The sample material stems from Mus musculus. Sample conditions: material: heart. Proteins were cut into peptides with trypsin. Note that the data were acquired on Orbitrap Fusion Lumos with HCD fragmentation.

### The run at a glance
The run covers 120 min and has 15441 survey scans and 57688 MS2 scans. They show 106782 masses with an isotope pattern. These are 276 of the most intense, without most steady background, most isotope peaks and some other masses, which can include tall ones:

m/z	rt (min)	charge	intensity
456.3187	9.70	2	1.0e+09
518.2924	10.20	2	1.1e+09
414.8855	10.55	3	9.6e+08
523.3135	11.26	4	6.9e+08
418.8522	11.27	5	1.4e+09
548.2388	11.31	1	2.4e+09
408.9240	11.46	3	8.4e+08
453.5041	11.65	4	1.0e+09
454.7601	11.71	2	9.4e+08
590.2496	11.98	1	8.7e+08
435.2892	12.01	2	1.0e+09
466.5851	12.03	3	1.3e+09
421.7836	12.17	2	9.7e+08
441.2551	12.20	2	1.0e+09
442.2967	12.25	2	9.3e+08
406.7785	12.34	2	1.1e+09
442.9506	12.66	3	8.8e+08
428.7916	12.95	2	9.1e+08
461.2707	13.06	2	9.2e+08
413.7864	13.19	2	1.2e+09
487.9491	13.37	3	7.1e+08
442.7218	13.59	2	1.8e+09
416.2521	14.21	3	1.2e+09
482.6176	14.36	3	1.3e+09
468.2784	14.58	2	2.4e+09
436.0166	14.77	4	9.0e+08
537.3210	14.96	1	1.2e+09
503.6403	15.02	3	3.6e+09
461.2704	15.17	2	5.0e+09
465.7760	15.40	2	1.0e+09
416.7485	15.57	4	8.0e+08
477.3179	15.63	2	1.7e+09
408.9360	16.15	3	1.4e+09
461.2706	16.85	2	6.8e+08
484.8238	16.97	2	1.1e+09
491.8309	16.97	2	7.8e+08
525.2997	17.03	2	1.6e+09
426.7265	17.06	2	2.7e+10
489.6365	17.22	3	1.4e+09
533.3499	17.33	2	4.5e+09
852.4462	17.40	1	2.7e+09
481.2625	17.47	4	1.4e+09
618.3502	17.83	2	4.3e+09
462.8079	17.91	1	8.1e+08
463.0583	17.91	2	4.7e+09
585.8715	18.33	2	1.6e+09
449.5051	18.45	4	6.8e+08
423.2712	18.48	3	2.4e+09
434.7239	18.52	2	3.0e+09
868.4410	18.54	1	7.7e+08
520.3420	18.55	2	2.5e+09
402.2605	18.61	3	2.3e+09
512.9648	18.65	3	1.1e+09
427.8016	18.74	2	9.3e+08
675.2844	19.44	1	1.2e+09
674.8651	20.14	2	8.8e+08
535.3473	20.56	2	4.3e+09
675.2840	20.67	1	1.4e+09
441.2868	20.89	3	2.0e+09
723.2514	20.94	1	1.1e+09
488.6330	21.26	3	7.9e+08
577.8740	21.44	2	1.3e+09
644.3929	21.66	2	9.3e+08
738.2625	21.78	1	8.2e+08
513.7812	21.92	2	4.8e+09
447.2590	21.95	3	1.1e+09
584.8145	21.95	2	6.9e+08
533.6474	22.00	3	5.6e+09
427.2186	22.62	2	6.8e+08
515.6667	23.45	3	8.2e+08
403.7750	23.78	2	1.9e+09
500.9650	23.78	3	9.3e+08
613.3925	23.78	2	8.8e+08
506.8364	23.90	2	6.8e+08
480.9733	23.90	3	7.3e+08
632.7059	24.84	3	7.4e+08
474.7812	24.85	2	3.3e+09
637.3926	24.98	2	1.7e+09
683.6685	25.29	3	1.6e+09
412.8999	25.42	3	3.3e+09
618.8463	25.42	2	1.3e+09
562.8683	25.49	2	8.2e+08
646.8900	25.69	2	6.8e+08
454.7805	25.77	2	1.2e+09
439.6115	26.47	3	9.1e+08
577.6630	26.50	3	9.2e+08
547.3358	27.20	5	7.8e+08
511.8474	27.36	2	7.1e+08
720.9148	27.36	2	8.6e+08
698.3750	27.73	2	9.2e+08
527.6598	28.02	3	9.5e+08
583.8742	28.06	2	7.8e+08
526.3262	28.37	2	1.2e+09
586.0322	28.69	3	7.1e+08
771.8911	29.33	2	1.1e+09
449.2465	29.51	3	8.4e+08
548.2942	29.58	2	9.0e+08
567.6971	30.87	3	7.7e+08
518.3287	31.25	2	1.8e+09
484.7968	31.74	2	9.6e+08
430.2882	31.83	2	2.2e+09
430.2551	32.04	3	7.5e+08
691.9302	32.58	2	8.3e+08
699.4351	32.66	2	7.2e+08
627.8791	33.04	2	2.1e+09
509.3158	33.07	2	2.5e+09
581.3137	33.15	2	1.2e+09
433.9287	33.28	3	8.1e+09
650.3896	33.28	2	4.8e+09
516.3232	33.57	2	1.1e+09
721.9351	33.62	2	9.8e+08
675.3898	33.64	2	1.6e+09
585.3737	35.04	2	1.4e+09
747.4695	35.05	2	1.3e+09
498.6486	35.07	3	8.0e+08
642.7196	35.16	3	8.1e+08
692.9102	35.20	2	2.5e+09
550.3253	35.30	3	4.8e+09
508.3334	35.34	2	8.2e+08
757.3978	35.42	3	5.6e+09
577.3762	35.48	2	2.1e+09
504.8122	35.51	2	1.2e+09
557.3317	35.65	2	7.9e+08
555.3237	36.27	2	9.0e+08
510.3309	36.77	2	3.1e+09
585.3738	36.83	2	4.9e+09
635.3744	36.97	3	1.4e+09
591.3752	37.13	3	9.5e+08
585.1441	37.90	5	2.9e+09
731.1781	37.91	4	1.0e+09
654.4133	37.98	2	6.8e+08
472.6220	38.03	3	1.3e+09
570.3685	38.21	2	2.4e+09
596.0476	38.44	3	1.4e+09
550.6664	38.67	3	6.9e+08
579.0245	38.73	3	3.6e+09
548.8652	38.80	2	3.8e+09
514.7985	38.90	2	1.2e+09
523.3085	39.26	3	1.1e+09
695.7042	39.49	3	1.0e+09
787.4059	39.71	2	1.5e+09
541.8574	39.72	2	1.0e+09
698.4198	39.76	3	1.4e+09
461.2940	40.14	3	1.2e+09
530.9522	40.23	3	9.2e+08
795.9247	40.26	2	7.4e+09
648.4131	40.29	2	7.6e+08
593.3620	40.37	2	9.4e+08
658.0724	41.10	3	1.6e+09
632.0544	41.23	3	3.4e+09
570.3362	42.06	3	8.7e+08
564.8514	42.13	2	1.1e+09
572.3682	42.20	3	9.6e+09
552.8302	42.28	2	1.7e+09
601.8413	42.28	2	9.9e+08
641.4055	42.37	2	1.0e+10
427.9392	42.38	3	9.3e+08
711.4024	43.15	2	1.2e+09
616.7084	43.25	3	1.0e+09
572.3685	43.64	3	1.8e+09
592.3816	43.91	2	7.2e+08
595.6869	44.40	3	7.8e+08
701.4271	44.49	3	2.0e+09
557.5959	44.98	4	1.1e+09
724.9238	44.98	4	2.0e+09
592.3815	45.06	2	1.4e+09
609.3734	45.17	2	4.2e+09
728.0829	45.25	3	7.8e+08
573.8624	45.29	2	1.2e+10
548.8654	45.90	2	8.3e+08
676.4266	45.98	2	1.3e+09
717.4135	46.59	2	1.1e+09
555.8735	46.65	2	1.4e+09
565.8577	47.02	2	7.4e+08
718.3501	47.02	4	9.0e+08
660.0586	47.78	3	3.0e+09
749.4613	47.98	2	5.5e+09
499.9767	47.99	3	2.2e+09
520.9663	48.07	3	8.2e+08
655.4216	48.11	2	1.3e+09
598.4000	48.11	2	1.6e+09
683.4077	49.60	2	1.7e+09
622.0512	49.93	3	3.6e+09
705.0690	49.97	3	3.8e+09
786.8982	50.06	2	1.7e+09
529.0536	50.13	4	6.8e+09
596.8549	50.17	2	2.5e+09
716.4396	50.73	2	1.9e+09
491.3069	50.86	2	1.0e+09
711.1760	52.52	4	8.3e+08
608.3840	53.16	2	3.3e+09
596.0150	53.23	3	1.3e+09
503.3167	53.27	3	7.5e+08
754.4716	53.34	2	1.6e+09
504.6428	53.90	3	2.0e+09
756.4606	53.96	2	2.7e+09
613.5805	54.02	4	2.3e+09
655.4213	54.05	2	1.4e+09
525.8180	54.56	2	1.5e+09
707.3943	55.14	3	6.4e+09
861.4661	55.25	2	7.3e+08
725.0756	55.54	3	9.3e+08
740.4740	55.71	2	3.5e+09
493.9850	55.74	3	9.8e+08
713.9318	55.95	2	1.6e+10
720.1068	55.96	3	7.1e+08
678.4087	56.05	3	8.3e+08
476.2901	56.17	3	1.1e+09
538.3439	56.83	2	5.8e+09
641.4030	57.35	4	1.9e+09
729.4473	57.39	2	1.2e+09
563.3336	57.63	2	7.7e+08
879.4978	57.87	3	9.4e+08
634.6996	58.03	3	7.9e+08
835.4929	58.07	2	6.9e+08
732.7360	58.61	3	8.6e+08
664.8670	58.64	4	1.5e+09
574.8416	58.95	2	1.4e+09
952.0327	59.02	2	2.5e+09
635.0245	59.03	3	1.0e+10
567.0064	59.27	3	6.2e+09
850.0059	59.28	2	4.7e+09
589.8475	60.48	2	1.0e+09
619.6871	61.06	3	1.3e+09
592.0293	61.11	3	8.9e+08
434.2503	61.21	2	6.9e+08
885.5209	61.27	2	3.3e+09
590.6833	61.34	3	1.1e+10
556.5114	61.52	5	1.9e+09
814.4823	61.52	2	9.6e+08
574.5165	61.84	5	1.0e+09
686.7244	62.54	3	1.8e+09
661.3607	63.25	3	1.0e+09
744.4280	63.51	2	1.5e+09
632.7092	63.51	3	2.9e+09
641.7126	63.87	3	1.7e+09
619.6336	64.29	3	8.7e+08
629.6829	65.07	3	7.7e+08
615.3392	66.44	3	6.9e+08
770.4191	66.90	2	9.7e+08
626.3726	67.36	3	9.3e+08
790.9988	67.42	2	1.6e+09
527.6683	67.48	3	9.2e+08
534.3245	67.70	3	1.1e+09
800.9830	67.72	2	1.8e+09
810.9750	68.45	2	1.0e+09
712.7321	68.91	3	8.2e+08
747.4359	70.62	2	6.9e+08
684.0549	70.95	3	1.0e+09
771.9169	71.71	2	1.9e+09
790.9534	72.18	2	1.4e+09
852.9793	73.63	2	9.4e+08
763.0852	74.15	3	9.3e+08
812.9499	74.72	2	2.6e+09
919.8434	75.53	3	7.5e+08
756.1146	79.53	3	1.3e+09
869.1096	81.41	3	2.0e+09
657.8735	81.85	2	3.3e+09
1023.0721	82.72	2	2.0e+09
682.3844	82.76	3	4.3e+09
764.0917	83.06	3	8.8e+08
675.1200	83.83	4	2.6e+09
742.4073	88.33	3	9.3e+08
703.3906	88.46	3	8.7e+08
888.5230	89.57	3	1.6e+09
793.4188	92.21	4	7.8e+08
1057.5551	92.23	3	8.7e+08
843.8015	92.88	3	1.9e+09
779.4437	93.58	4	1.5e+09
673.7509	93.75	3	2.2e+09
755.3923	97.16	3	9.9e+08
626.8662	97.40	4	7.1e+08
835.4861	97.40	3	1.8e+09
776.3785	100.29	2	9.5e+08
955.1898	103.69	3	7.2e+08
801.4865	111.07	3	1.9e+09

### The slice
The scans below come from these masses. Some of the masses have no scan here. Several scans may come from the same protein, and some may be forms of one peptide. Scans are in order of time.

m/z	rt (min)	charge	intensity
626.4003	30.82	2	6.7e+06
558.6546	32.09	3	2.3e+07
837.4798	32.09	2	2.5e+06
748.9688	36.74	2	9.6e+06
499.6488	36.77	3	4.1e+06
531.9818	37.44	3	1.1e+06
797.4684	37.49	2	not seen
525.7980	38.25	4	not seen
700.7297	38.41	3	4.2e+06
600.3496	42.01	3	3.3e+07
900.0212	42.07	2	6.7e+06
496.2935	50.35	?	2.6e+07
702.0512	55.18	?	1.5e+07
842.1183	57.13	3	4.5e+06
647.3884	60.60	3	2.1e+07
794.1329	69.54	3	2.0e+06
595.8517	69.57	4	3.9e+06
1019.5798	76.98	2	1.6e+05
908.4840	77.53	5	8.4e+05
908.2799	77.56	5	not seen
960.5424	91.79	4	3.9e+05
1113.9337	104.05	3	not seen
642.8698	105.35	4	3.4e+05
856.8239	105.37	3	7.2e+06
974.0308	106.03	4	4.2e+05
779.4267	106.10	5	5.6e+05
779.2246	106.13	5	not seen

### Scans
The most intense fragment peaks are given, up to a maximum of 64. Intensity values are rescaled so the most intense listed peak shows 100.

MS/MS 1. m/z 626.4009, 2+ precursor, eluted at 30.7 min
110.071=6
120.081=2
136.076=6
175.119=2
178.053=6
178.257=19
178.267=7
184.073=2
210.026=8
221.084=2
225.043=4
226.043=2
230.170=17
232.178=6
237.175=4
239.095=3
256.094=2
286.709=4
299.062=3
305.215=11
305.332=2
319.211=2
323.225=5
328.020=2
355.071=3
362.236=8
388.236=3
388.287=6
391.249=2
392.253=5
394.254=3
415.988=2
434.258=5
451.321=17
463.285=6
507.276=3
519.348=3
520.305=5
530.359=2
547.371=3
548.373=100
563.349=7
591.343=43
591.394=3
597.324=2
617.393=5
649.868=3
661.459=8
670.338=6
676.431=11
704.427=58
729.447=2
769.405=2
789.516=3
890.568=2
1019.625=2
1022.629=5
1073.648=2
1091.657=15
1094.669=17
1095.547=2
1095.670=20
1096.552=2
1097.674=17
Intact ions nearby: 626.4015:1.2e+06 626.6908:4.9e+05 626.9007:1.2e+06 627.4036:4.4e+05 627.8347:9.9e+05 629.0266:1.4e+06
Rank 1: (tmtpro)-GTGAIPK(tmtpro) (confidence 0.99)
Source protein: EH domain-binding protein 1-like protein 1 (Ehbp1l1, Q99MS7)
Peaks accounted for: 305.22 -> tag ion, 362.24 -> b1, 451.32 -> y1, 463.29 -> b2, 520.31 -> b3, 530.36 -> y2-H2O, 548.37 -> y2, 563.35 -> a4, 591.34 -> b4, 617.39 -> prec-H2O++, 661.46 -> y3, 676.43 -> a5, 704.43 -> b5, 789.52 -> y5, 890.57 -> y6

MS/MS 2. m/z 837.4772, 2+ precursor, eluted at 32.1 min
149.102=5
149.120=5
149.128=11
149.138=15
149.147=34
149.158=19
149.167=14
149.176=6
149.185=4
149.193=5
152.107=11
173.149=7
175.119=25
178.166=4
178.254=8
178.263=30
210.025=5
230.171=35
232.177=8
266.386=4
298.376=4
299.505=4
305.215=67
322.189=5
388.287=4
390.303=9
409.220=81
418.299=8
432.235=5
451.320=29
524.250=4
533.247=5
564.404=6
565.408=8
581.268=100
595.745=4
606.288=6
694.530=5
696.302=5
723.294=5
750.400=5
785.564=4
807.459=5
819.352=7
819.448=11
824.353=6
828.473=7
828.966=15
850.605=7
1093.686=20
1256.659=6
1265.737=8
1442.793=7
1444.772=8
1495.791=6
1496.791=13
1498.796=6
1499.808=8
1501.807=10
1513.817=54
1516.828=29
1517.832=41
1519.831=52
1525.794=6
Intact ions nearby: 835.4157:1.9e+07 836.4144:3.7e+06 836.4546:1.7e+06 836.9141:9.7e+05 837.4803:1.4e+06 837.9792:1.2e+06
Rank 1: (tmtpro)-LK(tmtpro)QDGDSFR (confidence 0.99)
Source protein: Cytoplasmic dynein 1 heavy chain 1 (Dync1h1, Q9JHU4)
Peaks accounted for: 175.12 -> y1, 305.22 -> tag ion, 322.19 -> y2, 390.30 -> a1, 409.22 -> y3, 418.30 -> b1, 524.25 -> y4, 581.27 -> y5, 696.30 -> y6, 824.35 -> y7, 828.47 -> prec-H2O++, 828.97 -> prec-NH3++, 850.61 -> b2, 1093.69 -> b4, 1256.66 -> y8, 1265.74 -> b6

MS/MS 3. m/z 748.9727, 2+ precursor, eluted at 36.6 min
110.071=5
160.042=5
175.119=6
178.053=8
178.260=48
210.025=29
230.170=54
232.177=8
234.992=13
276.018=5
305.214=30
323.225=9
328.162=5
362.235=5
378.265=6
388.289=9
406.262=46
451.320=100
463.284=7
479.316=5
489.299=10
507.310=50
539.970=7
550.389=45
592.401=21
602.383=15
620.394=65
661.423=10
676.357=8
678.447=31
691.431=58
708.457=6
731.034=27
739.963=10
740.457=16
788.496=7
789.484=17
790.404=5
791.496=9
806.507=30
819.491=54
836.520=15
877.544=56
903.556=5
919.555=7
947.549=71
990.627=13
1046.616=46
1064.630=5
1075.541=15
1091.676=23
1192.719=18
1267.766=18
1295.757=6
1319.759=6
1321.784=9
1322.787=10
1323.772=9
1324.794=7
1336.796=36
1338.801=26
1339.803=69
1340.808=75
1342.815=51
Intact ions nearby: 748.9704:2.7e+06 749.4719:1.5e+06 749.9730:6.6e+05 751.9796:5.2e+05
Rank 1: (tmtpro)-TTIAQQVK(tmtpro) (confidence 0.99)
Source protein: Vesicle-fusing ATPase (Nsf, P46460)
Peaks accounted for: 305.21 -> tag ion, 328.16 -> internal AQQ, 378.27 -> a1, 406.26 -> b1, 451.32 -> y1, 479.32 -> a2, 489.30 -> b2-H2O, 507.31 -> b2, 550.39 -> y2, 592.40 -> a3, 602.38 -> b3-H2O, 620.39 -> b3, 661.42 -> y3-NH3, 678.45 -> y3, 691.43 -> b4, 739.96 -> prec-H2O++, 740.46 -> prec-NH3++, 788.50 -> y4-H2O, 789.48 -> y4-NH3, 791.50 -> a5, 806.51 -> y4, 819.49 -> b5, 877.54 -> y5, 919.56 -> a6, 947.55 -> b6, 990.63 -> y6, 1046.62 -> b7, 1091.68 -> y7

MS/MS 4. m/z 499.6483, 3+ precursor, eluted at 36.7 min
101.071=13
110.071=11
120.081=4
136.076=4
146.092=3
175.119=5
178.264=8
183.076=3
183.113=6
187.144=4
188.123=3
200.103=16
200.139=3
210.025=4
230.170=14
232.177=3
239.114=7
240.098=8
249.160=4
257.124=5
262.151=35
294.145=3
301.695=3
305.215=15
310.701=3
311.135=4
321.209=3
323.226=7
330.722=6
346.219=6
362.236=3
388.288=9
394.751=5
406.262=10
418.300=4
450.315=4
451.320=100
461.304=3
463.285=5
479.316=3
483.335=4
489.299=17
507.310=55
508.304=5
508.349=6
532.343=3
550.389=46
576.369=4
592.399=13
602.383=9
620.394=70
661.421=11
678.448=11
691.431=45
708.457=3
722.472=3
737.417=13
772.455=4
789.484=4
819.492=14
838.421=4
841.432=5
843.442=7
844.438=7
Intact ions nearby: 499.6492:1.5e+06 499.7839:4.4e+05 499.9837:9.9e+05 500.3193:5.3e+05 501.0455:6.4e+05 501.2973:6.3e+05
The same neutral mass as scan 3, in a different charge state and at about the same time. Recurring here: scan 3's b1, b2, b3, b4, b5, y1, y2 and y3.
Rank 1: (tmtpro)-TTIAQQVK(tmtpro) (confidence 0.99)
Source protein: Vesicle-fusing ATPase (Nsf, P46460)
Peaks accounted for: 101.07 -> Q immonium, 200.10 -> internal AQ, 257.12 -> internal QQ, 305.22 -> tag ion, 406.26 -> b1, 451.32 -> y1, 479.32 -> a2, 489.30 -> b2-H2O, 507.31 -> b2, 550.39 -> y2, 592.40 -> a3, 602.38 -> b3-H2O, 620.39 -> b3, 661.42 -> y3-NH3, 678.45 -> y3, 691.43 -> b4, 789.48 -> y4-NH3, 819.49 -> b5

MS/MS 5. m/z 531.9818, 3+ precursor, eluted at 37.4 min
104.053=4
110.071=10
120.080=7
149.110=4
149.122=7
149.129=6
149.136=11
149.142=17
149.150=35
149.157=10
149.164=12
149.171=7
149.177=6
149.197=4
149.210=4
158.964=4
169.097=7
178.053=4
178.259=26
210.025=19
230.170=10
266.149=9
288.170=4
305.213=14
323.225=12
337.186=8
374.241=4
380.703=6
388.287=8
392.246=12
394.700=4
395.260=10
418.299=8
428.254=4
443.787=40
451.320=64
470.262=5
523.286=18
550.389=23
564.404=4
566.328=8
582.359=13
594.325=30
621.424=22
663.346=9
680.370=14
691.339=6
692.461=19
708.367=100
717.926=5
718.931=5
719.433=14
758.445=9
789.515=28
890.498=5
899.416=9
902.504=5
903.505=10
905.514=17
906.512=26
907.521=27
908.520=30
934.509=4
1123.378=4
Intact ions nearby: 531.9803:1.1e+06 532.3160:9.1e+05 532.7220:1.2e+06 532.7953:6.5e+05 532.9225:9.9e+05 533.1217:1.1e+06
Rank 1: (tmtpro)-SMANPPAAVK(tmtpro) (confidence 0.99)
Source protein: Cytoplasmic dynein 1 heavy chain 1 (Dync1h1, Q9JHU4)
Peaks accounted for: 104.05 -> M immonium, 169.10 -> internal PA, 266.15 -> internal PPA, 305.21 -> tag ion, 337.19 -> internal PPAA, 392.25 -> b1, 395.26 -> y5++, 443.79 -> y6++, 451.32 -> y1, 523.29 -> b2, 550.39 -> y2, 566.33 -> a3, 594.33 -> b3, 621.42 -> y3, 680.37 -> a4, 691.34 -> b4-NH3, 692.46 -> y4, 708.37 -> b4, 789.52 -> y5

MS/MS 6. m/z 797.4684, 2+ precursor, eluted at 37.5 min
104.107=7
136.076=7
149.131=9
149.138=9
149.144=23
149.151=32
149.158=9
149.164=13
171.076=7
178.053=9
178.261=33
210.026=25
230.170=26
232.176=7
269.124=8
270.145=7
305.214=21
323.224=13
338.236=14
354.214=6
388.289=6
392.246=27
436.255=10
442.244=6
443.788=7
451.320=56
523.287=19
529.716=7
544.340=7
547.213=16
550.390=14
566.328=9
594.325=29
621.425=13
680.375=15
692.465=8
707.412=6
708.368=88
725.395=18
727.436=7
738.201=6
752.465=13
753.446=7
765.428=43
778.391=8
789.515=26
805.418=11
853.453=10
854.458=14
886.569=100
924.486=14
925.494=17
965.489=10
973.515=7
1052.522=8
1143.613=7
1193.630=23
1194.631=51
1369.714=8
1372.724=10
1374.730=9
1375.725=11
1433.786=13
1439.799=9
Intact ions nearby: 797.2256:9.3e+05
Same neutral mass as scan 5, in a different charge state and at about the same time. Recurring here: scan 5's b3, b4, y1, y2, y3, y4, y5 and y6++.
Rank 1: (tmtpro)-SMANPPAAVK(tmtpro) (confidence 0.99)
Source protein: Cytoplasmic dynein 1 heavy chain 1 (Dync1h1, Q9JHU4)
Peaks accounted for: 305.21 -> tag ion, 392.25 -> b1, 436.26 -> internal PPAAV, 443.79 -> y6++, 451.32 -> y1, 523.29 -> b2, 550.39 -> y2, 566.33 -> a3, 594.33 -> b3, 621.43 -> y3, 680.38 -> a4, 692.47 -> y4, 708.37 -> b4, 789.52 -> y5, 805.42 -> b5, 886.57 -> y6, 973.52 -> b7, 1143.61 -> b9

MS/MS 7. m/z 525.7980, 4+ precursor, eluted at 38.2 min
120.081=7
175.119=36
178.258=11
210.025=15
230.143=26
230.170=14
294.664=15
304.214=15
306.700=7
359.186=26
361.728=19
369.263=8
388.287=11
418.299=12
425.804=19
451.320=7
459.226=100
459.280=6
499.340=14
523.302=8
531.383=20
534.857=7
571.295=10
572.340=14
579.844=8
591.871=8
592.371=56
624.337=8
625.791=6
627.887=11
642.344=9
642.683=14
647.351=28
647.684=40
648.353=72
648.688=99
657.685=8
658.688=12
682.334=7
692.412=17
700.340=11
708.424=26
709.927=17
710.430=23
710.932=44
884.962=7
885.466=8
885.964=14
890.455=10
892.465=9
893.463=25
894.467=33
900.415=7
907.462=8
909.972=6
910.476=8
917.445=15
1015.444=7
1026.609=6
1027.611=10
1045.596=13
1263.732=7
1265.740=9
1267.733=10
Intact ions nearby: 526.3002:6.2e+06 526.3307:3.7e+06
Rank 1: (tmtpro)-K(tmtpro)LFADAEEEQRR (confidence 0.99)
Source protein: Vesicle-fusing ATPase (Nsf, P46460)
Peaks accounted for: 120.08 -> F immonium, 175.12 -> y1, 230.14 -> y3++, 294.66 -> y4++, 359.19 -> y5++, 369.26 -> b1++, 425.80 -> b2++, 459.23 -> y7++, 459.28 -> y3, 499.34 -> b3++, 534.86 -> b4++, 571.30 -> y4-NH3, 592.37 -> b5++, 625.79 -> y10++, 627.89 -> b6++, 682.33 -> y11++, 692.41 -> b7++, 700.34 -> y5-NH3, 900.42 -> y7-NH3, 917.45 -> y7, 1015.44 -> y8-NH3

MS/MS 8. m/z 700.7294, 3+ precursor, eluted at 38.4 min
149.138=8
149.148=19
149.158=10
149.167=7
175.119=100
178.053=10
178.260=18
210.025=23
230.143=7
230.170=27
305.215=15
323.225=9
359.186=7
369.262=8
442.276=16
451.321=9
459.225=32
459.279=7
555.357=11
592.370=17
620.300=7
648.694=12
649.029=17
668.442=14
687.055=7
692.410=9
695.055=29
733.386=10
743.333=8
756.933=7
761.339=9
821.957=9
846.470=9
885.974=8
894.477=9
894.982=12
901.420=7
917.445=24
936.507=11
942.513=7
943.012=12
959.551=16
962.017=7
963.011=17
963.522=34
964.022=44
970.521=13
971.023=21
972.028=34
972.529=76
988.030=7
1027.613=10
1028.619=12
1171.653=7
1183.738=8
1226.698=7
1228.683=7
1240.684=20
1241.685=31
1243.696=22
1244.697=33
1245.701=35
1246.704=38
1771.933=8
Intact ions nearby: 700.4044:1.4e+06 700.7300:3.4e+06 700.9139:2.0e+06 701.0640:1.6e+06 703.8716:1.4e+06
Same neutral mass as scan 7, in a different charge state and at about the same time. The peaks in common include that scan's b5++, b7++, y1, y3, y3++, y5++, y7 and y7++.
Rank 1: (tmtpro)-K(tmtpro)LFADAEEEQRR (confidence 0.99)
Source protein: Vesicle-fusing ATPase (Nsf, P46460)
Peaks accounted for: 175.12 -> y1, 230.14 -> y3++, 305.22 -> tag ion, 359.19 -> y5++, 369.26 -> b1++, 459.23 -> y7++, 459.28 -> y3, 592.37 -> b5++, 692.41 -> b7++, 695.06 -> prec-NH3+++, 756.93 -> b8++, 917.45 -> y7, 1183.74 -> b5

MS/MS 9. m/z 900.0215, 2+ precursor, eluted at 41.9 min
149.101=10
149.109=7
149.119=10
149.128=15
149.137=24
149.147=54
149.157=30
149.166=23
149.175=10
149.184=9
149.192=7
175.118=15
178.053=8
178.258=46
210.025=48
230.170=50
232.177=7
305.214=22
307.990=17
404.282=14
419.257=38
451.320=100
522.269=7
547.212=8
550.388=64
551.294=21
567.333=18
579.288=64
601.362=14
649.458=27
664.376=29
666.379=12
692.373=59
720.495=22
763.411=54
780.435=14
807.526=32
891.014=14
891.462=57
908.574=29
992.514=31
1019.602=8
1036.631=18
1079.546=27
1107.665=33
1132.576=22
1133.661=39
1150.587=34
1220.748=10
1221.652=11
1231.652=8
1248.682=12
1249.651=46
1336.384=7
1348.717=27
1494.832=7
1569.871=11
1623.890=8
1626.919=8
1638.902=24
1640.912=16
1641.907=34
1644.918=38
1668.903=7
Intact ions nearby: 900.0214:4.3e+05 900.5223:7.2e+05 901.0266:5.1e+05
Rank 1: (tmtpro)-NC(cam)IAQTSAVVK(tmtpro) (confidence 0.99)
Source protein: Protein MIX23 (Mix23, Q8R3Q6)
Peaks accounted for: 305.21 -> tag ion, 419.26 -> b1, 451.32 -> y1, 550.39 -> y2, 551.29 -> a2, 579.29 -> b2, 649.46 -> y3, 664.38 -> a3, 692.37 -> b3, 720.50 -> y4, 763.41 -> b4, 807.53 -> y5, 891.01 -> prec-H2O++, 891.46 -> b5, 908.57 -> y6, 992.51 -> b6, 1019.60 -> y7-NH3, 1036.63 -> y7, 1079.55 -> b7, 1107.67 -> y8, 1132.58 -> b8-H2O, 1150.59 -> b8, 1220.75 -> y9, 1221.65 -> a9, 1231.65 -> b9-H2O, 1249.65 -> b9, 1348.72 -> b10

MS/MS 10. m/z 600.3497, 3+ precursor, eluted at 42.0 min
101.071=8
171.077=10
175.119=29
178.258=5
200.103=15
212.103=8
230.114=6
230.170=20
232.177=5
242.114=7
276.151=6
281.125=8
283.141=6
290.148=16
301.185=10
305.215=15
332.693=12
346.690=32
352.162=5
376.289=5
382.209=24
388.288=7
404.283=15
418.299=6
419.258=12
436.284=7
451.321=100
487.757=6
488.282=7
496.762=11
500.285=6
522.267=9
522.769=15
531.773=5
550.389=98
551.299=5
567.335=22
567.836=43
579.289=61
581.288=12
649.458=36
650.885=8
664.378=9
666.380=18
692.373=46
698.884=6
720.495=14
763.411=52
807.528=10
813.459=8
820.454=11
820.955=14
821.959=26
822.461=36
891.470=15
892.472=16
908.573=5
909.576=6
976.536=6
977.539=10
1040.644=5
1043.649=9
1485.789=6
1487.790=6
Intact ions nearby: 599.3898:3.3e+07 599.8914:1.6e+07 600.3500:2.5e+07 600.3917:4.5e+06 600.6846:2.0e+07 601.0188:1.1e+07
Same neutral mass as scan 9, at another charge and at about the same time. The peaks in common include scan 9's b4, b5, y1, y2, y3, y4, y5 and y6.
Rank 1: (tmtpro)-NC(cam)IAQTSAVVK(tmtpro) (confidence 0.99)
Source protein: Protein MIX23 (Mix23, Q8R3Q6)
Peaks accounted for: 101.07 -> Q immonium, 200.10 -> internal AQ, 212.10 -> internal QT-H2O, 230.11 -> internal QT, 305.22 -> tag ion, 419.26 -> b1, 451.32 -> y1, 550.39 -> y2, 551.30 -> a2, 579.29 -> b2, 649.46 -> y3, 664.38 -> a3, 692.37 -> b3, 720.50 -> y4, 763.41 -> b4, 807.53 -> y5, 891.47 -> b5, 892.47 -> b5 isotope, 908.57 -> y6, 909.58 -> y6 isotope

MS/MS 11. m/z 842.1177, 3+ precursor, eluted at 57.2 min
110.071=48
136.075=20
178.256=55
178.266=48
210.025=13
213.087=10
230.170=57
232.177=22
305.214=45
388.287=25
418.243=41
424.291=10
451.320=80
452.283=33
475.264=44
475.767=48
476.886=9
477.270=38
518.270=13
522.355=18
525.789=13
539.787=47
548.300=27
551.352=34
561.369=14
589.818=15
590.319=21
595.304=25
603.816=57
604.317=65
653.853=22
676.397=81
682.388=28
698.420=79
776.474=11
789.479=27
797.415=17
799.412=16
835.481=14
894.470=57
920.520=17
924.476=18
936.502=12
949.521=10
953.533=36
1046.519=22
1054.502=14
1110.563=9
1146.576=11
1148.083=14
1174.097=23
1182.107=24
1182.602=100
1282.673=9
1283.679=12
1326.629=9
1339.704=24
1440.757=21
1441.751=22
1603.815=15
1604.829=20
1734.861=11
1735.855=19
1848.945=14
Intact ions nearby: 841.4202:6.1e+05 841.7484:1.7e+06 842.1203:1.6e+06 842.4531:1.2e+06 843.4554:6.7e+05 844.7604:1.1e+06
Rank 1: unassigned

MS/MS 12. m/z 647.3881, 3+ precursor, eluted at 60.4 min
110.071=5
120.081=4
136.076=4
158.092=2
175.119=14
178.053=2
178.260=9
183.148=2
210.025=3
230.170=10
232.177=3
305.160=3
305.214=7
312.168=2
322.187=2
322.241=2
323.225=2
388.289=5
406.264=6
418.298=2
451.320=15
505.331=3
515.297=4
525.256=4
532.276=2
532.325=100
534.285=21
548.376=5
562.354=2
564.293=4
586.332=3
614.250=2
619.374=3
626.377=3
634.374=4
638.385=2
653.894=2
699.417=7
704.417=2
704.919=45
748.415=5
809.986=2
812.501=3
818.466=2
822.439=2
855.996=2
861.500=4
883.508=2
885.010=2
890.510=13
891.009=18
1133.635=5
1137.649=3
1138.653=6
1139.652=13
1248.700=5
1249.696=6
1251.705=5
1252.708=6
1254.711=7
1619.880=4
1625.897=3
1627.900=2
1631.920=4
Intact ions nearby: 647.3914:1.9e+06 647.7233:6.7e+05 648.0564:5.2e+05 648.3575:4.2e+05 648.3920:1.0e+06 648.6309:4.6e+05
Rank 1: (tmtpro)-TVENIK(tmtpro)DPLFR (confidence 0.99)
Source protein: Cytoplasmic dynein 1 heavy chain 1 (Dync1h1, Q9JHU4)
Peaks accounted for: 120.08 -> F immonium, 158.09 -> y1-NH3, 175.12 -> y1, 305.16 -> y2-NH3, 305.21 -> tag ion, 322.19 -> y2, 406.26 -> b1, 505.33 -> b2, 515.30 -> y4-NH3, 532.33 -> y4, 634.37 -> b3, 653.89 -> y8++, 704.92 -> b7++, 748.42 -> b4, 809.99 -> b9++, 861.50 -> b5

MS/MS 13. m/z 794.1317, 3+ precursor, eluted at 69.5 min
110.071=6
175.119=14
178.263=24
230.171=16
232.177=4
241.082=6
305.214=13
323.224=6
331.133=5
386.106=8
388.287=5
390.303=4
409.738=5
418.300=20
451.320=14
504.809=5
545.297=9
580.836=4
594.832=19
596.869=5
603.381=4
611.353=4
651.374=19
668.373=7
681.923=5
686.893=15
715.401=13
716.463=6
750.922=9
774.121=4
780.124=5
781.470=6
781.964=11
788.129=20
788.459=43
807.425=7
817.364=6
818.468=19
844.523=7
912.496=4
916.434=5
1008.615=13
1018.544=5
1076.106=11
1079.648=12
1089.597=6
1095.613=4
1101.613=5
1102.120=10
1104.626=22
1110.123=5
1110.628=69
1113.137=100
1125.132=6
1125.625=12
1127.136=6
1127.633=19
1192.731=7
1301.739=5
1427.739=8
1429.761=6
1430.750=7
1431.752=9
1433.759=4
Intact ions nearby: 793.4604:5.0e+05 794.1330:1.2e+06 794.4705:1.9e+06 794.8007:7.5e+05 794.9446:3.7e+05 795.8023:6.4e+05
Rank 1: (tmtpro)-LREDAEAVLAGAVSSK(tmtpro)R (confidence 0.99)
Source protein: Mitochondrial coenzyme A transporter SLC25A42 (Slc25a42, Q8R0Y8)
Peaks accounted for: 175.12 -> y1, 305.21 -> tag ion, 390.30 -> a1, 409.74 -> b4++, 418.30 -> b1, 504.81 -> y7++, 545.30 -> b7++, 594.83 -> b8++, 596.87 -> y9++, 651.37 -> b9++, 681.92 -> y11++, 686.89 -> b10++, 715.40 -> b11++, 750.92 -> b12++, 781.96 -> y13++, 788.13 -> prec-H2O+++, 788.46 -> prec-NH3+++, 818.47 -> b4, 1008.62 -> y7, 1018.54 -> b6, 1079.65 -> y8, 1192.73 -> y9, 1301.74 -> b9

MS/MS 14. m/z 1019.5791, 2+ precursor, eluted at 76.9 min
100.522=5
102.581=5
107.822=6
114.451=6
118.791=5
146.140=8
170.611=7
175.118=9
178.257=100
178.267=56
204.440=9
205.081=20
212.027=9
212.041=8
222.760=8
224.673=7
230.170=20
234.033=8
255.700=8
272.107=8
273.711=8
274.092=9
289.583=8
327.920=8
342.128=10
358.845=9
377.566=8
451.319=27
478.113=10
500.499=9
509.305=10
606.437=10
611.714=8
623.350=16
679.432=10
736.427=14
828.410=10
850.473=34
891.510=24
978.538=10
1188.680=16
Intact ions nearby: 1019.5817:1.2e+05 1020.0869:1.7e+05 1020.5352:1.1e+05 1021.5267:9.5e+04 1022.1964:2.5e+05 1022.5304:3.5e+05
Rank 1: (tmtpro)-GFNLNPLSPDEVK(tmtpro) (confidence 0.99)
Source protein: p53 and DNA damage-regulated protein 1 (Pdrg1, P59048)
Peaks accounted for: 342.13 -> internal PDE, 451.32 -> y1, 509.31 -> b2, 623.35 -> b3, 679.43 -> y3, 736.43 -> b4, 850.47 -> b5, 891.51 -> y5, 978.54 -> y6, 1188.68 -> y8

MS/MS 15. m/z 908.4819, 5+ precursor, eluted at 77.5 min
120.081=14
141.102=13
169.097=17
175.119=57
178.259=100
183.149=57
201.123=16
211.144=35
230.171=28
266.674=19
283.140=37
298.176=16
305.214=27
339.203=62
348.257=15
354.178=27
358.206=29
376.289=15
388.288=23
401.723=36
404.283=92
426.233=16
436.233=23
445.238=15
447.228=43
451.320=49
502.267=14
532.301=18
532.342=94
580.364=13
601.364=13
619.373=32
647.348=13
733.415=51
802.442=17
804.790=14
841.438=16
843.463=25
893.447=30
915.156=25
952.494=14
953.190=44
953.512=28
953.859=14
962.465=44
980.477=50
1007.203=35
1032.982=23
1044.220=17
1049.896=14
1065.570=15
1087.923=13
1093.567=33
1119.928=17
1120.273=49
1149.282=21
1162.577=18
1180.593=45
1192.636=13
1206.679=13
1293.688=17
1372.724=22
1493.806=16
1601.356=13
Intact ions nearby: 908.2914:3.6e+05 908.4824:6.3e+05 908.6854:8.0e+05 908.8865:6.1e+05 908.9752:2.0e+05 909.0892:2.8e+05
Rank 1: (tmtpro)-VQSNC(cam)SLSPIQYLTDDK(tmtpro)TSAQVSLTEGHK(tmtpro)FDR with an M+1 precursor (confidence 0.70); or (tmtpro)-VQSNC(cam)SLSPIQYLTDDK(tmtpro)TSAQ(deam)VSLTEGHK(tmtpro)FDR (confidence 0.05); or (tmtpro)-VQSNC(cam)SLSPIQ(deam)YLTDDK(tmtpro)TSAQVSLTEGHK(tmtpro)FDR (confidence 0.05); or something else (confidence 0.20)
Source protein: von Willebrand factor A domain-containing protein 5A (Vwa5a, Q99KC8)
Peaks accounted for under the best match: 120.08 -> F immonium, 175.12 -> y1, 183.15 -> internal PI-CO, 201.12 -> internal SL, 211.14 -> internal PI, 298.18 -> internal LSP, 305.21 -> tag ion, 339.20 -> internal PIQ, 376.29 -> a1, 404.28 -> b1, 426.23 -> internal SPIQ, 502.27 -> internal PIQY, 532.30 -> y6++, 532.34 -> b2, 601.36 -> b3-H2O, 619.37 -> b3, 647.35 -> y8++, 733.42 -> b4, 804.79 -> y16+++, 893.45 -> b5, 915.16 -> y19+++, 962.47 -> b6-H2O, 980.48 -> b6, 1007.20 -> y21+++, 1049.90 -> y22+++, 1065.57 -> a7, 1093.57 -> b7, 1119.93 -> y24+++, 1162.58 -> b8-H2O, 1180.59 -> b8, 1192.64 -> y7, 1206.68 -> y16++, 1293.69 -> y8, 1372.72 -> b10-H2O, 1493.81 -> y10

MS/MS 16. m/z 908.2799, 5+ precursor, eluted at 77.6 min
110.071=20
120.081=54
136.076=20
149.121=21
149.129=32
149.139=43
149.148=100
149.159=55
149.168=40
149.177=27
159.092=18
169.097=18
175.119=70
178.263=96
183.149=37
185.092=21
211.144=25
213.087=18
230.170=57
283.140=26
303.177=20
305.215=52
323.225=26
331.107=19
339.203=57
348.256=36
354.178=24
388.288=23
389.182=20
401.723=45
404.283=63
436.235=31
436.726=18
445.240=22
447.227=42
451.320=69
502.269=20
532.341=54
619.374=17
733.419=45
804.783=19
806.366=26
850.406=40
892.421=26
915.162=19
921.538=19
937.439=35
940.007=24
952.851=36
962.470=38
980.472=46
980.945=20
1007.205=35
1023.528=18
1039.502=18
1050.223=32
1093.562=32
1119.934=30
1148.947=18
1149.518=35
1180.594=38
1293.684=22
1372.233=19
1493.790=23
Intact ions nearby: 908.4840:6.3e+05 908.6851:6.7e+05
Rank 1: (tmtpro)-VQSNC(cam)SLSPIQYLTDDK(tmtpro)TSAQVSLTEGHK(tmtpro)FDR (confidence 0.90)
Source protein: von Willebrand factor A domain-containing protein 5A (Vwa5a, Q99KC8)
Peaks accounted for: 110.07 -> H immonium, 120.08 -> F immonium, 136.08 -> Y immonium, 175.12 -> y1, 305.22 -> tag ion, 339.20 -> internal PIQ, 404.28 -> b1, 502.27 -> internal PIQY, 532.34 -> b2, 619.37 -> b3, 733.42 -> b4, 804.78 -> y16+++, 915.16 -> y19+++, 940.01 -> y14++, 952.85 -> y20+++, 962.47 -> b6-H2O, 980.47 -> b6, 1007.21 -> y21+++, 1093.56 -> b7, 1119.93 -> y24+++, 1148.95 -> y25+++, 1180.59 -> b8, 1293.68 -> y8, 1372.23 -> y19++, 1493.79 -> y10

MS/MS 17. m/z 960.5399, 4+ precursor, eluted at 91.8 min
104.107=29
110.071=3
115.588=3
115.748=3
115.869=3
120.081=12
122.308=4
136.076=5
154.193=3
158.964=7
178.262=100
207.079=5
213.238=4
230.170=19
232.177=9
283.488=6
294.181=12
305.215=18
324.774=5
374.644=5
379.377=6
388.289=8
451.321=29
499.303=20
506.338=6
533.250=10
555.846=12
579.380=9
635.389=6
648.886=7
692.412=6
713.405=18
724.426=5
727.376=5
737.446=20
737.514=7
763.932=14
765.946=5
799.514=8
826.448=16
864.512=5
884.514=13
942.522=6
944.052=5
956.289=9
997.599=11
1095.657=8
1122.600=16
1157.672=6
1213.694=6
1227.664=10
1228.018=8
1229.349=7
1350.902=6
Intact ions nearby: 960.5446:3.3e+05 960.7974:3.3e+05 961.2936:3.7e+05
Rank 1: (tmtpro)-K(tmtpro)MEIWETPEVEK(tmtpro)VNSELFGTQK(tmtpro) (confidence 0.98)
Source protein: EH domain-binding protein 1-like protein 1 (Ehbp1l1, Q99MS7)
Peaks accounted for: 120.08 -> F immonium, 305.22 -> tag ion, 451.32 -> y1, 499.30 -> b3++, 555.85 -> b4++, 579.38 -> y2, 648.89 -> b5++, 713.41 -> b6++, 737.45 -> y4, 737.51 -> b1, 763.93 -> b7++, 884.51 -> y5, 956.29 -> prec-NH3++++, 997.60 -> b3

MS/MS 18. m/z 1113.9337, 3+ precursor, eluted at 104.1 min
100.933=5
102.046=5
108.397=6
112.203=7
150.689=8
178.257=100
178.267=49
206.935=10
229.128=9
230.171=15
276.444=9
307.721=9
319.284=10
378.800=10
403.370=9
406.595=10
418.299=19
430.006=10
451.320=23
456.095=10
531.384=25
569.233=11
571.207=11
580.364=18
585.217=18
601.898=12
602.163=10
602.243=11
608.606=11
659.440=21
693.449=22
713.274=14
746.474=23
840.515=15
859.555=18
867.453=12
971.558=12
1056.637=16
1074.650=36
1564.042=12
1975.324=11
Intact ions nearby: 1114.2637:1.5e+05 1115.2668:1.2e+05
Rank 1: none found

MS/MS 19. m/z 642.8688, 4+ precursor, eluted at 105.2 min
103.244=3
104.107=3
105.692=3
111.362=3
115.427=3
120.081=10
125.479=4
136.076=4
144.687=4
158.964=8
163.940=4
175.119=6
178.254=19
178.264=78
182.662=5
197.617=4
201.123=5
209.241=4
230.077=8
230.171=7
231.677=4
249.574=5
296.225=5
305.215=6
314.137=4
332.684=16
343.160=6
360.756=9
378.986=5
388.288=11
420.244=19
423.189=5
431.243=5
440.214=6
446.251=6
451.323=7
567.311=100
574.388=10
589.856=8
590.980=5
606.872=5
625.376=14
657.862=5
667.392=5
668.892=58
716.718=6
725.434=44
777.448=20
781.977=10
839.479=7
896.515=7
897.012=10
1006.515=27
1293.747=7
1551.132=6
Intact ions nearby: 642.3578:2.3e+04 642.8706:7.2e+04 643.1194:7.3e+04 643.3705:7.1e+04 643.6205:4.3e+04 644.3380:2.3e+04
Rank 1: (tmtpro)-DFPLNDLLSATELDK(tmtpro)IR (confidence 0.99)
Source protein: Cytoplasmic dynein 1 heavy chain 1 (Dync1h1, Q9JHU4)
Peaks accounted for: 120.08 -> F immonium, 175.12 -> y1, 201.12 -> internal LS, 230.08 -> internal ND, 305.22 -> tag ion, 343.16 -> internal LND, 360.76 -> y3++, 420.24 -> b1, 440.21 -> internal PLND, 567.31 -> b2, 589.86 -> y7++, 625.38 -> y8++, 668.89 -> y9++, 725.43 -> y10++, 777.45 -> b4, 781.98 -> y11++, 896.52 -> y13++, 897.01 -> y13++ isotope, 1006.52 -> b6

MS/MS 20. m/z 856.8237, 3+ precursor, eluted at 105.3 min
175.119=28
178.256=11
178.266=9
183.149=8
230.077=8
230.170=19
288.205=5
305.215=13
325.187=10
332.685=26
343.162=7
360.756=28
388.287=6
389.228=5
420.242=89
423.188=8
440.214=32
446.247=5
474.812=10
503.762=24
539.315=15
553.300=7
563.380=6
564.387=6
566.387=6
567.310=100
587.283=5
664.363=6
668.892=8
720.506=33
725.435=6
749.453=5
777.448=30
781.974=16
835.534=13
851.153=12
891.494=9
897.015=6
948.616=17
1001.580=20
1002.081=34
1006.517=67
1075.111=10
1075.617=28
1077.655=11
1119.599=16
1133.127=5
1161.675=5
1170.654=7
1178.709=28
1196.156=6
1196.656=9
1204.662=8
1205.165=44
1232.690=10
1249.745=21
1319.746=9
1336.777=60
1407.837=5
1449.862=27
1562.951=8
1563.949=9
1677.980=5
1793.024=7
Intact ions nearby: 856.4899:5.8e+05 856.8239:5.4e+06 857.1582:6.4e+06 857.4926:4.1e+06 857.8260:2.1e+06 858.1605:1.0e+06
The same neutral mass as scan 19, at another charge and at about the same time. The peaks in common include scan 19's b2, b4, b6, y1, y3++, y9++, y10++ and y11++.
Rank 1: (tmtpro)-DFPLNDLLSATELDK(tmtpro)IR (confidence 0.99)
Source protein: Cytoplasmic dynein 1 heavy chain 1 (Dync1h1, Q9JHU4)
Peaks accounted for: 175.12 -> y1, 230.08 -> internal ND, 288.21 -> y2, 305.22 -> tag ion, 325.19 -> internal PLN, 343.16 -> internal LND, 360.76 -> y3++, 420.24 -> b1, 440.21 -> internal PLND, 474.81 -> y5++, 539.32 -> a2, 553.30 -> internal PLNDL, 567.31 -> b2, 664.36 -> b3, 668.89 -> y9++, 720.51 -> y3, 725.44 -> y10++, 749.45 -> a4, 777.45 -> b4, 781.97 -> y11++, 835.53 -> y4, 851.15 -> prec-NH3+++, 891.49 -> b5, 948.62 -> y5, 1001.58 -> y15++, 1002.08 -> y15++ isotope, 1006.52 -> b6, 1075.11 -> y16++, 1077.66 -> y6, 1119.60 -> b7, 1161.68 -> y7-NH3, 1178.71 -> y7, 1232.69 -> b8, 1249.75 -> y8, 1319.75 -> y9-NH3, 1336.78 -> y9, 1449.86 -> y10, 1562.95 -> y11, 1563.95 -> y11 isotope, 1677.98 -> y12

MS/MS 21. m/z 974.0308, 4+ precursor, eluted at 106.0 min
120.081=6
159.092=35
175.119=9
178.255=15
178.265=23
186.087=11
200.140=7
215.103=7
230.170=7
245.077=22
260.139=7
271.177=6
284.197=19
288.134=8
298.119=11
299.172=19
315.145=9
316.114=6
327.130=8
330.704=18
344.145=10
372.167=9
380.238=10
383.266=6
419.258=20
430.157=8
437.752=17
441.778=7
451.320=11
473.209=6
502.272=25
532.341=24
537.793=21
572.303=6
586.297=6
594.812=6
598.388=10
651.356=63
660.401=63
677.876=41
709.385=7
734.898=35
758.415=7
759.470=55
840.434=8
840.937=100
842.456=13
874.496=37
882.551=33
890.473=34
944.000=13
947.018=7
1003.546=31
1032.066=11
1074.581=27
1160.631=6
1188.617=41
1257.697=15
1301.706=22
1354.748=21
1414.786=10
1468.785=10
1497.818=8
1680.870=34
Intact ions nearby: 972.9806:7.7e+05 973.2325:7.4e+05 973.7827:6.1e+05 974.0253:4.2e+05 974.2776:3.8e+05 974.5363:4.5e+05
Rank 1: (tmtpro)-NIQVDEANLLTWQGLIVPDNPPYDK(tmtpro)GAFR with an M+1 precursor (confidence 0.99)
Source protein: Ubiquitin-conjugating enzyme E2 L3 (Ube2l3, P68037)
Peaks accounted for: 120.08 -> F immonium, 159.09 -> W immonium, 175.12 -> y1, 186.09 -> internal AN, 215.10 -> internal VD, 245.08 -> internal DE, 260.14 -> internal TW-CO, 284.20 -> internal GLI, 288.13 -> internal TW, 299.17 -> internal ANL, 315.15 -> internal WQ, 316.11 -> internal DEA, 327.13 -> internal PDN, 344.15 -> internal VDE, 372.17 -> internal WQG, 383.27 -> internal GLIV, 419.26 -> b1, 430.16 -> internal DEAN, 441.78 -> y5++, 532.34 -> b2, 660.40 -> b3, 677.88 -> y9++, 734.90 -> y10++, 759.47 -> b4, 840.94 -> y12++, 874.50 -> b5, 882.55 -> y5, 890.47 -> y13++, 947.02 -> y14++, 1003.55 -> b6, 1032.07 -> y16++, 1074.58 -> b7, 1160.63 -> y7, 1188.62 -> b8, 1257.70 -> y8, 1301.71 -> b9, 1354.75 -> y9, 1414.79 -> b10, 1468.79 -> y10, 1497.82 -> b11-H2O, 1680.87 -> y12

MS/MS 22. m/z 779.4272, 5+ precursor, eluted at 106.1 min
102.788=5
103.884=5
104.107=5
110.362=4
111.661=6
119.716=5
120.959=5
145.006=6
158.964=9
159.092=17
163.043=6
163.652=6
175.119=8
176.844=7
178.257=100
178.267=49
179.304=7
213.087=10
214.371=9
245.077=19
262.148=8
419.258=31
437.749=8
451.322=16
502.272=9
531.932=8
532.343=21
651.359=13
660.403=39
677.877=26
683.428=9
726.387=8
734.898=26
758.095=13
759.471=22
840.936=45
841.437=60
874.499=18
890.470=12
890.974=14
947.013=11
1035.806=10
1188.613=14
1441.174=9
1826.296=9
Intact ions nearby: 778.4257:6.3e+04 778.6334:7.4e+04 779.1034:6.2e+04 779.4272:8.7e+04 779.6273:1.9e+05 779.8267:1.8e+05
Rank 1: (tmtpro)-NIQVDEANLLTWQGLIVPDNPPYDK(tmtpro)GAFR with an M+1 precursor (confidence 0.90)
Source protein: Ubiquitin-conjugating enzyme E2 L3 (Ube2l3, P68037)
Peaks accounted for: 159.09 -> W immonium, 175.12 -> y1, 419.26 -> b1, 532.34 -> b2, 660.40 -> b3, 677.88 -> y9++, 726.39 -> y10-NH3++, 734.90 -> y10++, 759.47 -> b4, 840.94 -> y12++, 841.44 -> y12++ isotope, 874.50 -> b5, 890.47 -> y13++, 890.97 -> y13++ isotope, 947.01 -> y14++, 1188.61 -> b8

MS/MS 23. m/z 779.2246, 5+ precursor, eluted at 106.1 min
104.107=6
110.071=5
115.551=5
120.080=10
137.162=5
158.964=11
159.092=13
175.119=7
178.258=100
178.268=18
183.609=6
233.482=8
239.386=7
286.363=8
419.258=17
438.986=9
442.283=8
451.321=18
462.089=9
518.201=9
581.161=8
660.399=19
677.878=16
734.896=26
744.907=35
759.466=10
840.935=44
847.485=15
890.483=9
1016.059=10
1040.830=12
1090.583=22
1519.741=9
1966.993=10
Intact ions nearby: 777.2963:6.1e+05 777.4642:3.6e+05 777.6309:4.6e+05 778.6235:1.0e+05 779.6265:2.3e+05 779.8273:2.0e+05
Rank 1: (tmtpro)-NIQVDEANLLTWQGLIVPDNPPYDK(tmtpro)GAFR (confidence 0.90)
Source protein: Ubiquitin-conjugating enzyme E2 L3 (Ube2l3, P68037)
Peaks accounted for: 120.08 -> F immonium, 159.09 -> W immonium, 175.12 -> y1, 419.26 -> b1, 660.40 -> b3, 677.88 -> y9++, 734.90 -> y10++, 759.47 -> b4, 840.94 -> y12++

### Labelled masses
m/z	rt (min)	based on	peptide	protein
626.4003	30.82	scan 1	(tmtpro)-GTGAIPK(tmtpro)	Ehbp1l1
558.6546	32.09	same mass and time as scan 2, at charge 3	(tmtpro)-LK(tmtpro)QDGDSFR	Dync1h1
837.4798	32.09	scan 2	(tmtpro)-LK(tmtpro)QDGDSFR	Dync1h1
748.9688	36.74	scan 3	(tmtpro)-TTIAQQVK(tmtpro)	Nsf
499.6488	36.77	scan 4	(tmtpro)-TTIAQQVK(tmtpro)	Nsf
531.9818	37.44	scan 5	(tmtpro)-SMANPPAAVK(tmtpro)	Dync1h1
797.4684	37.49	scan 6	(tmtpro)-SMANPPAAVK(tmtpro)	Dync1h1
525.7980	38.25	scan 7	(tmtpro)-K(tmtpro)LFADAEEEQRR	Nsf
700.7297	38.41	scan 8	(tmtpro)-K(tmtpro)LFADAEEEQRR	Nsf
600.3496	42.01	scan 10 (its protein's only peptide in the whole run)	(tmtpro)-NC(cam)IAQTSAVVK(tmtpro)	Mix23 (rests on one peptide)
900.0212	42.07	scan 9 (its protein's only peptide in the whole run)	(tmtpro)-NC(cam)IAQTSAVVK(tmtpro)	Mix23 (rests on one peptide)
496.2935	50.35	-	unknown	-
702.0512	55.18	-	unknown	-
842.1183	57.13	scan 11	unknown	-
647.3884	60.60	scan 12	(tmtpro)-TVENIK(tmtpro)DPLFR	Dync1h1
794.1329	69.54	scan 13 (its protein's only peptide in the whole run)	(tmtpro)-LREDAEAVLAGAVSSK(tmtpro)R	Slc25a42 (rests on one peptide)
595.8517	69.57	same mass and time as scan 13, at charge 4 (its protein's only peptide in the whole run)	(tmtpro)-LREDAEAVLAGAVSSK(tmtpro)R	Slc25a42 (rests on one peptide)
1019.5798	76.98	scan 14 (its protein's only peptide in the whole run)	(tmtpro)-GFNLNPLSPDEVK(tmtpro)	Pdrg1 (rests on one peptide)
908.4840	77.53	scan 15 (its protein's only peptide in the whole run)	(tmtpro)-VQSNC(cam)SLSPIQYLTDDK(tmtpro)TSAQVSLTEGHK(tmtpro)FDR with an M+1 precursor (modification uncertain)	Vwa5a (rests on one peptide)
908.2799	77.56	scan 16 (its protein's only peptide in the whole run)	(tmtpro)-VQSNC(cam)SLSPIQYLTDDK(tmtpro)TSAQVSLTEGHK(tmtpro)FDR	Vwa5a (rests on one peptide)
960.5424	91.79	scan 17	(tmtpro)-K(tmtpro)MEIWETPEVEK(tmtpro)VNSELFGTQK(tmtpro)	Ehbp1l1
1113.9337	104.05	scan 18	unknown	-
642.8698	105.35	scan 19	(tmtpro)-DFPLNDLLSATELDK(tmtpro)IR	Dync1h1
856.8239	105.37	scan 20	(tmtpro)-DFPLNDLLSATELDK(tmtpro)IR	Dync1h1
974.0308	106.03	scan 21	(tmtpro)-NIQVDEANLLTWQGLIVPDNPPYDK(tmtpro)GAFR with an M+1 precursor	Ube2l3
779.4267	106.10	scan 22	(tmtpro)-NIQVDEANLLTWQGLIVPDNPPYDK(tmtpro)GAFR with an M+1 precursor	Ube2l3
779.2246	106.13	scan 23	(tmtpro)-NIQVDEANLLTWQGLIVPDNPPYDK(tmtpro)GAFR	Ube2l3

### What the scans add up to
- Scans 1 and 17: 2 peptides of EH domain-binding protein 1-like protein 1 (Ehbp1l1, Q99MS7). These scans cover residues 954-975 and 1374-1380 of its 1716 residues.
- Scans 2, 5, 6, 12, 19 and 20: 4 peptides of Cytoplasmic dynein 1 heavy chain 1 (Dync1h1, Q9JHU4). These scans cover residues 336-352, 680-688, 3307-3316 and 4399-4409 of its 4644 residues.
- Scans 3, 4, 7 and 8: 2 peptides of Vesicle-fusing ATPase (Nsf, P46460). These scans cover residues 304-315 and 692-699 of its 744 residues.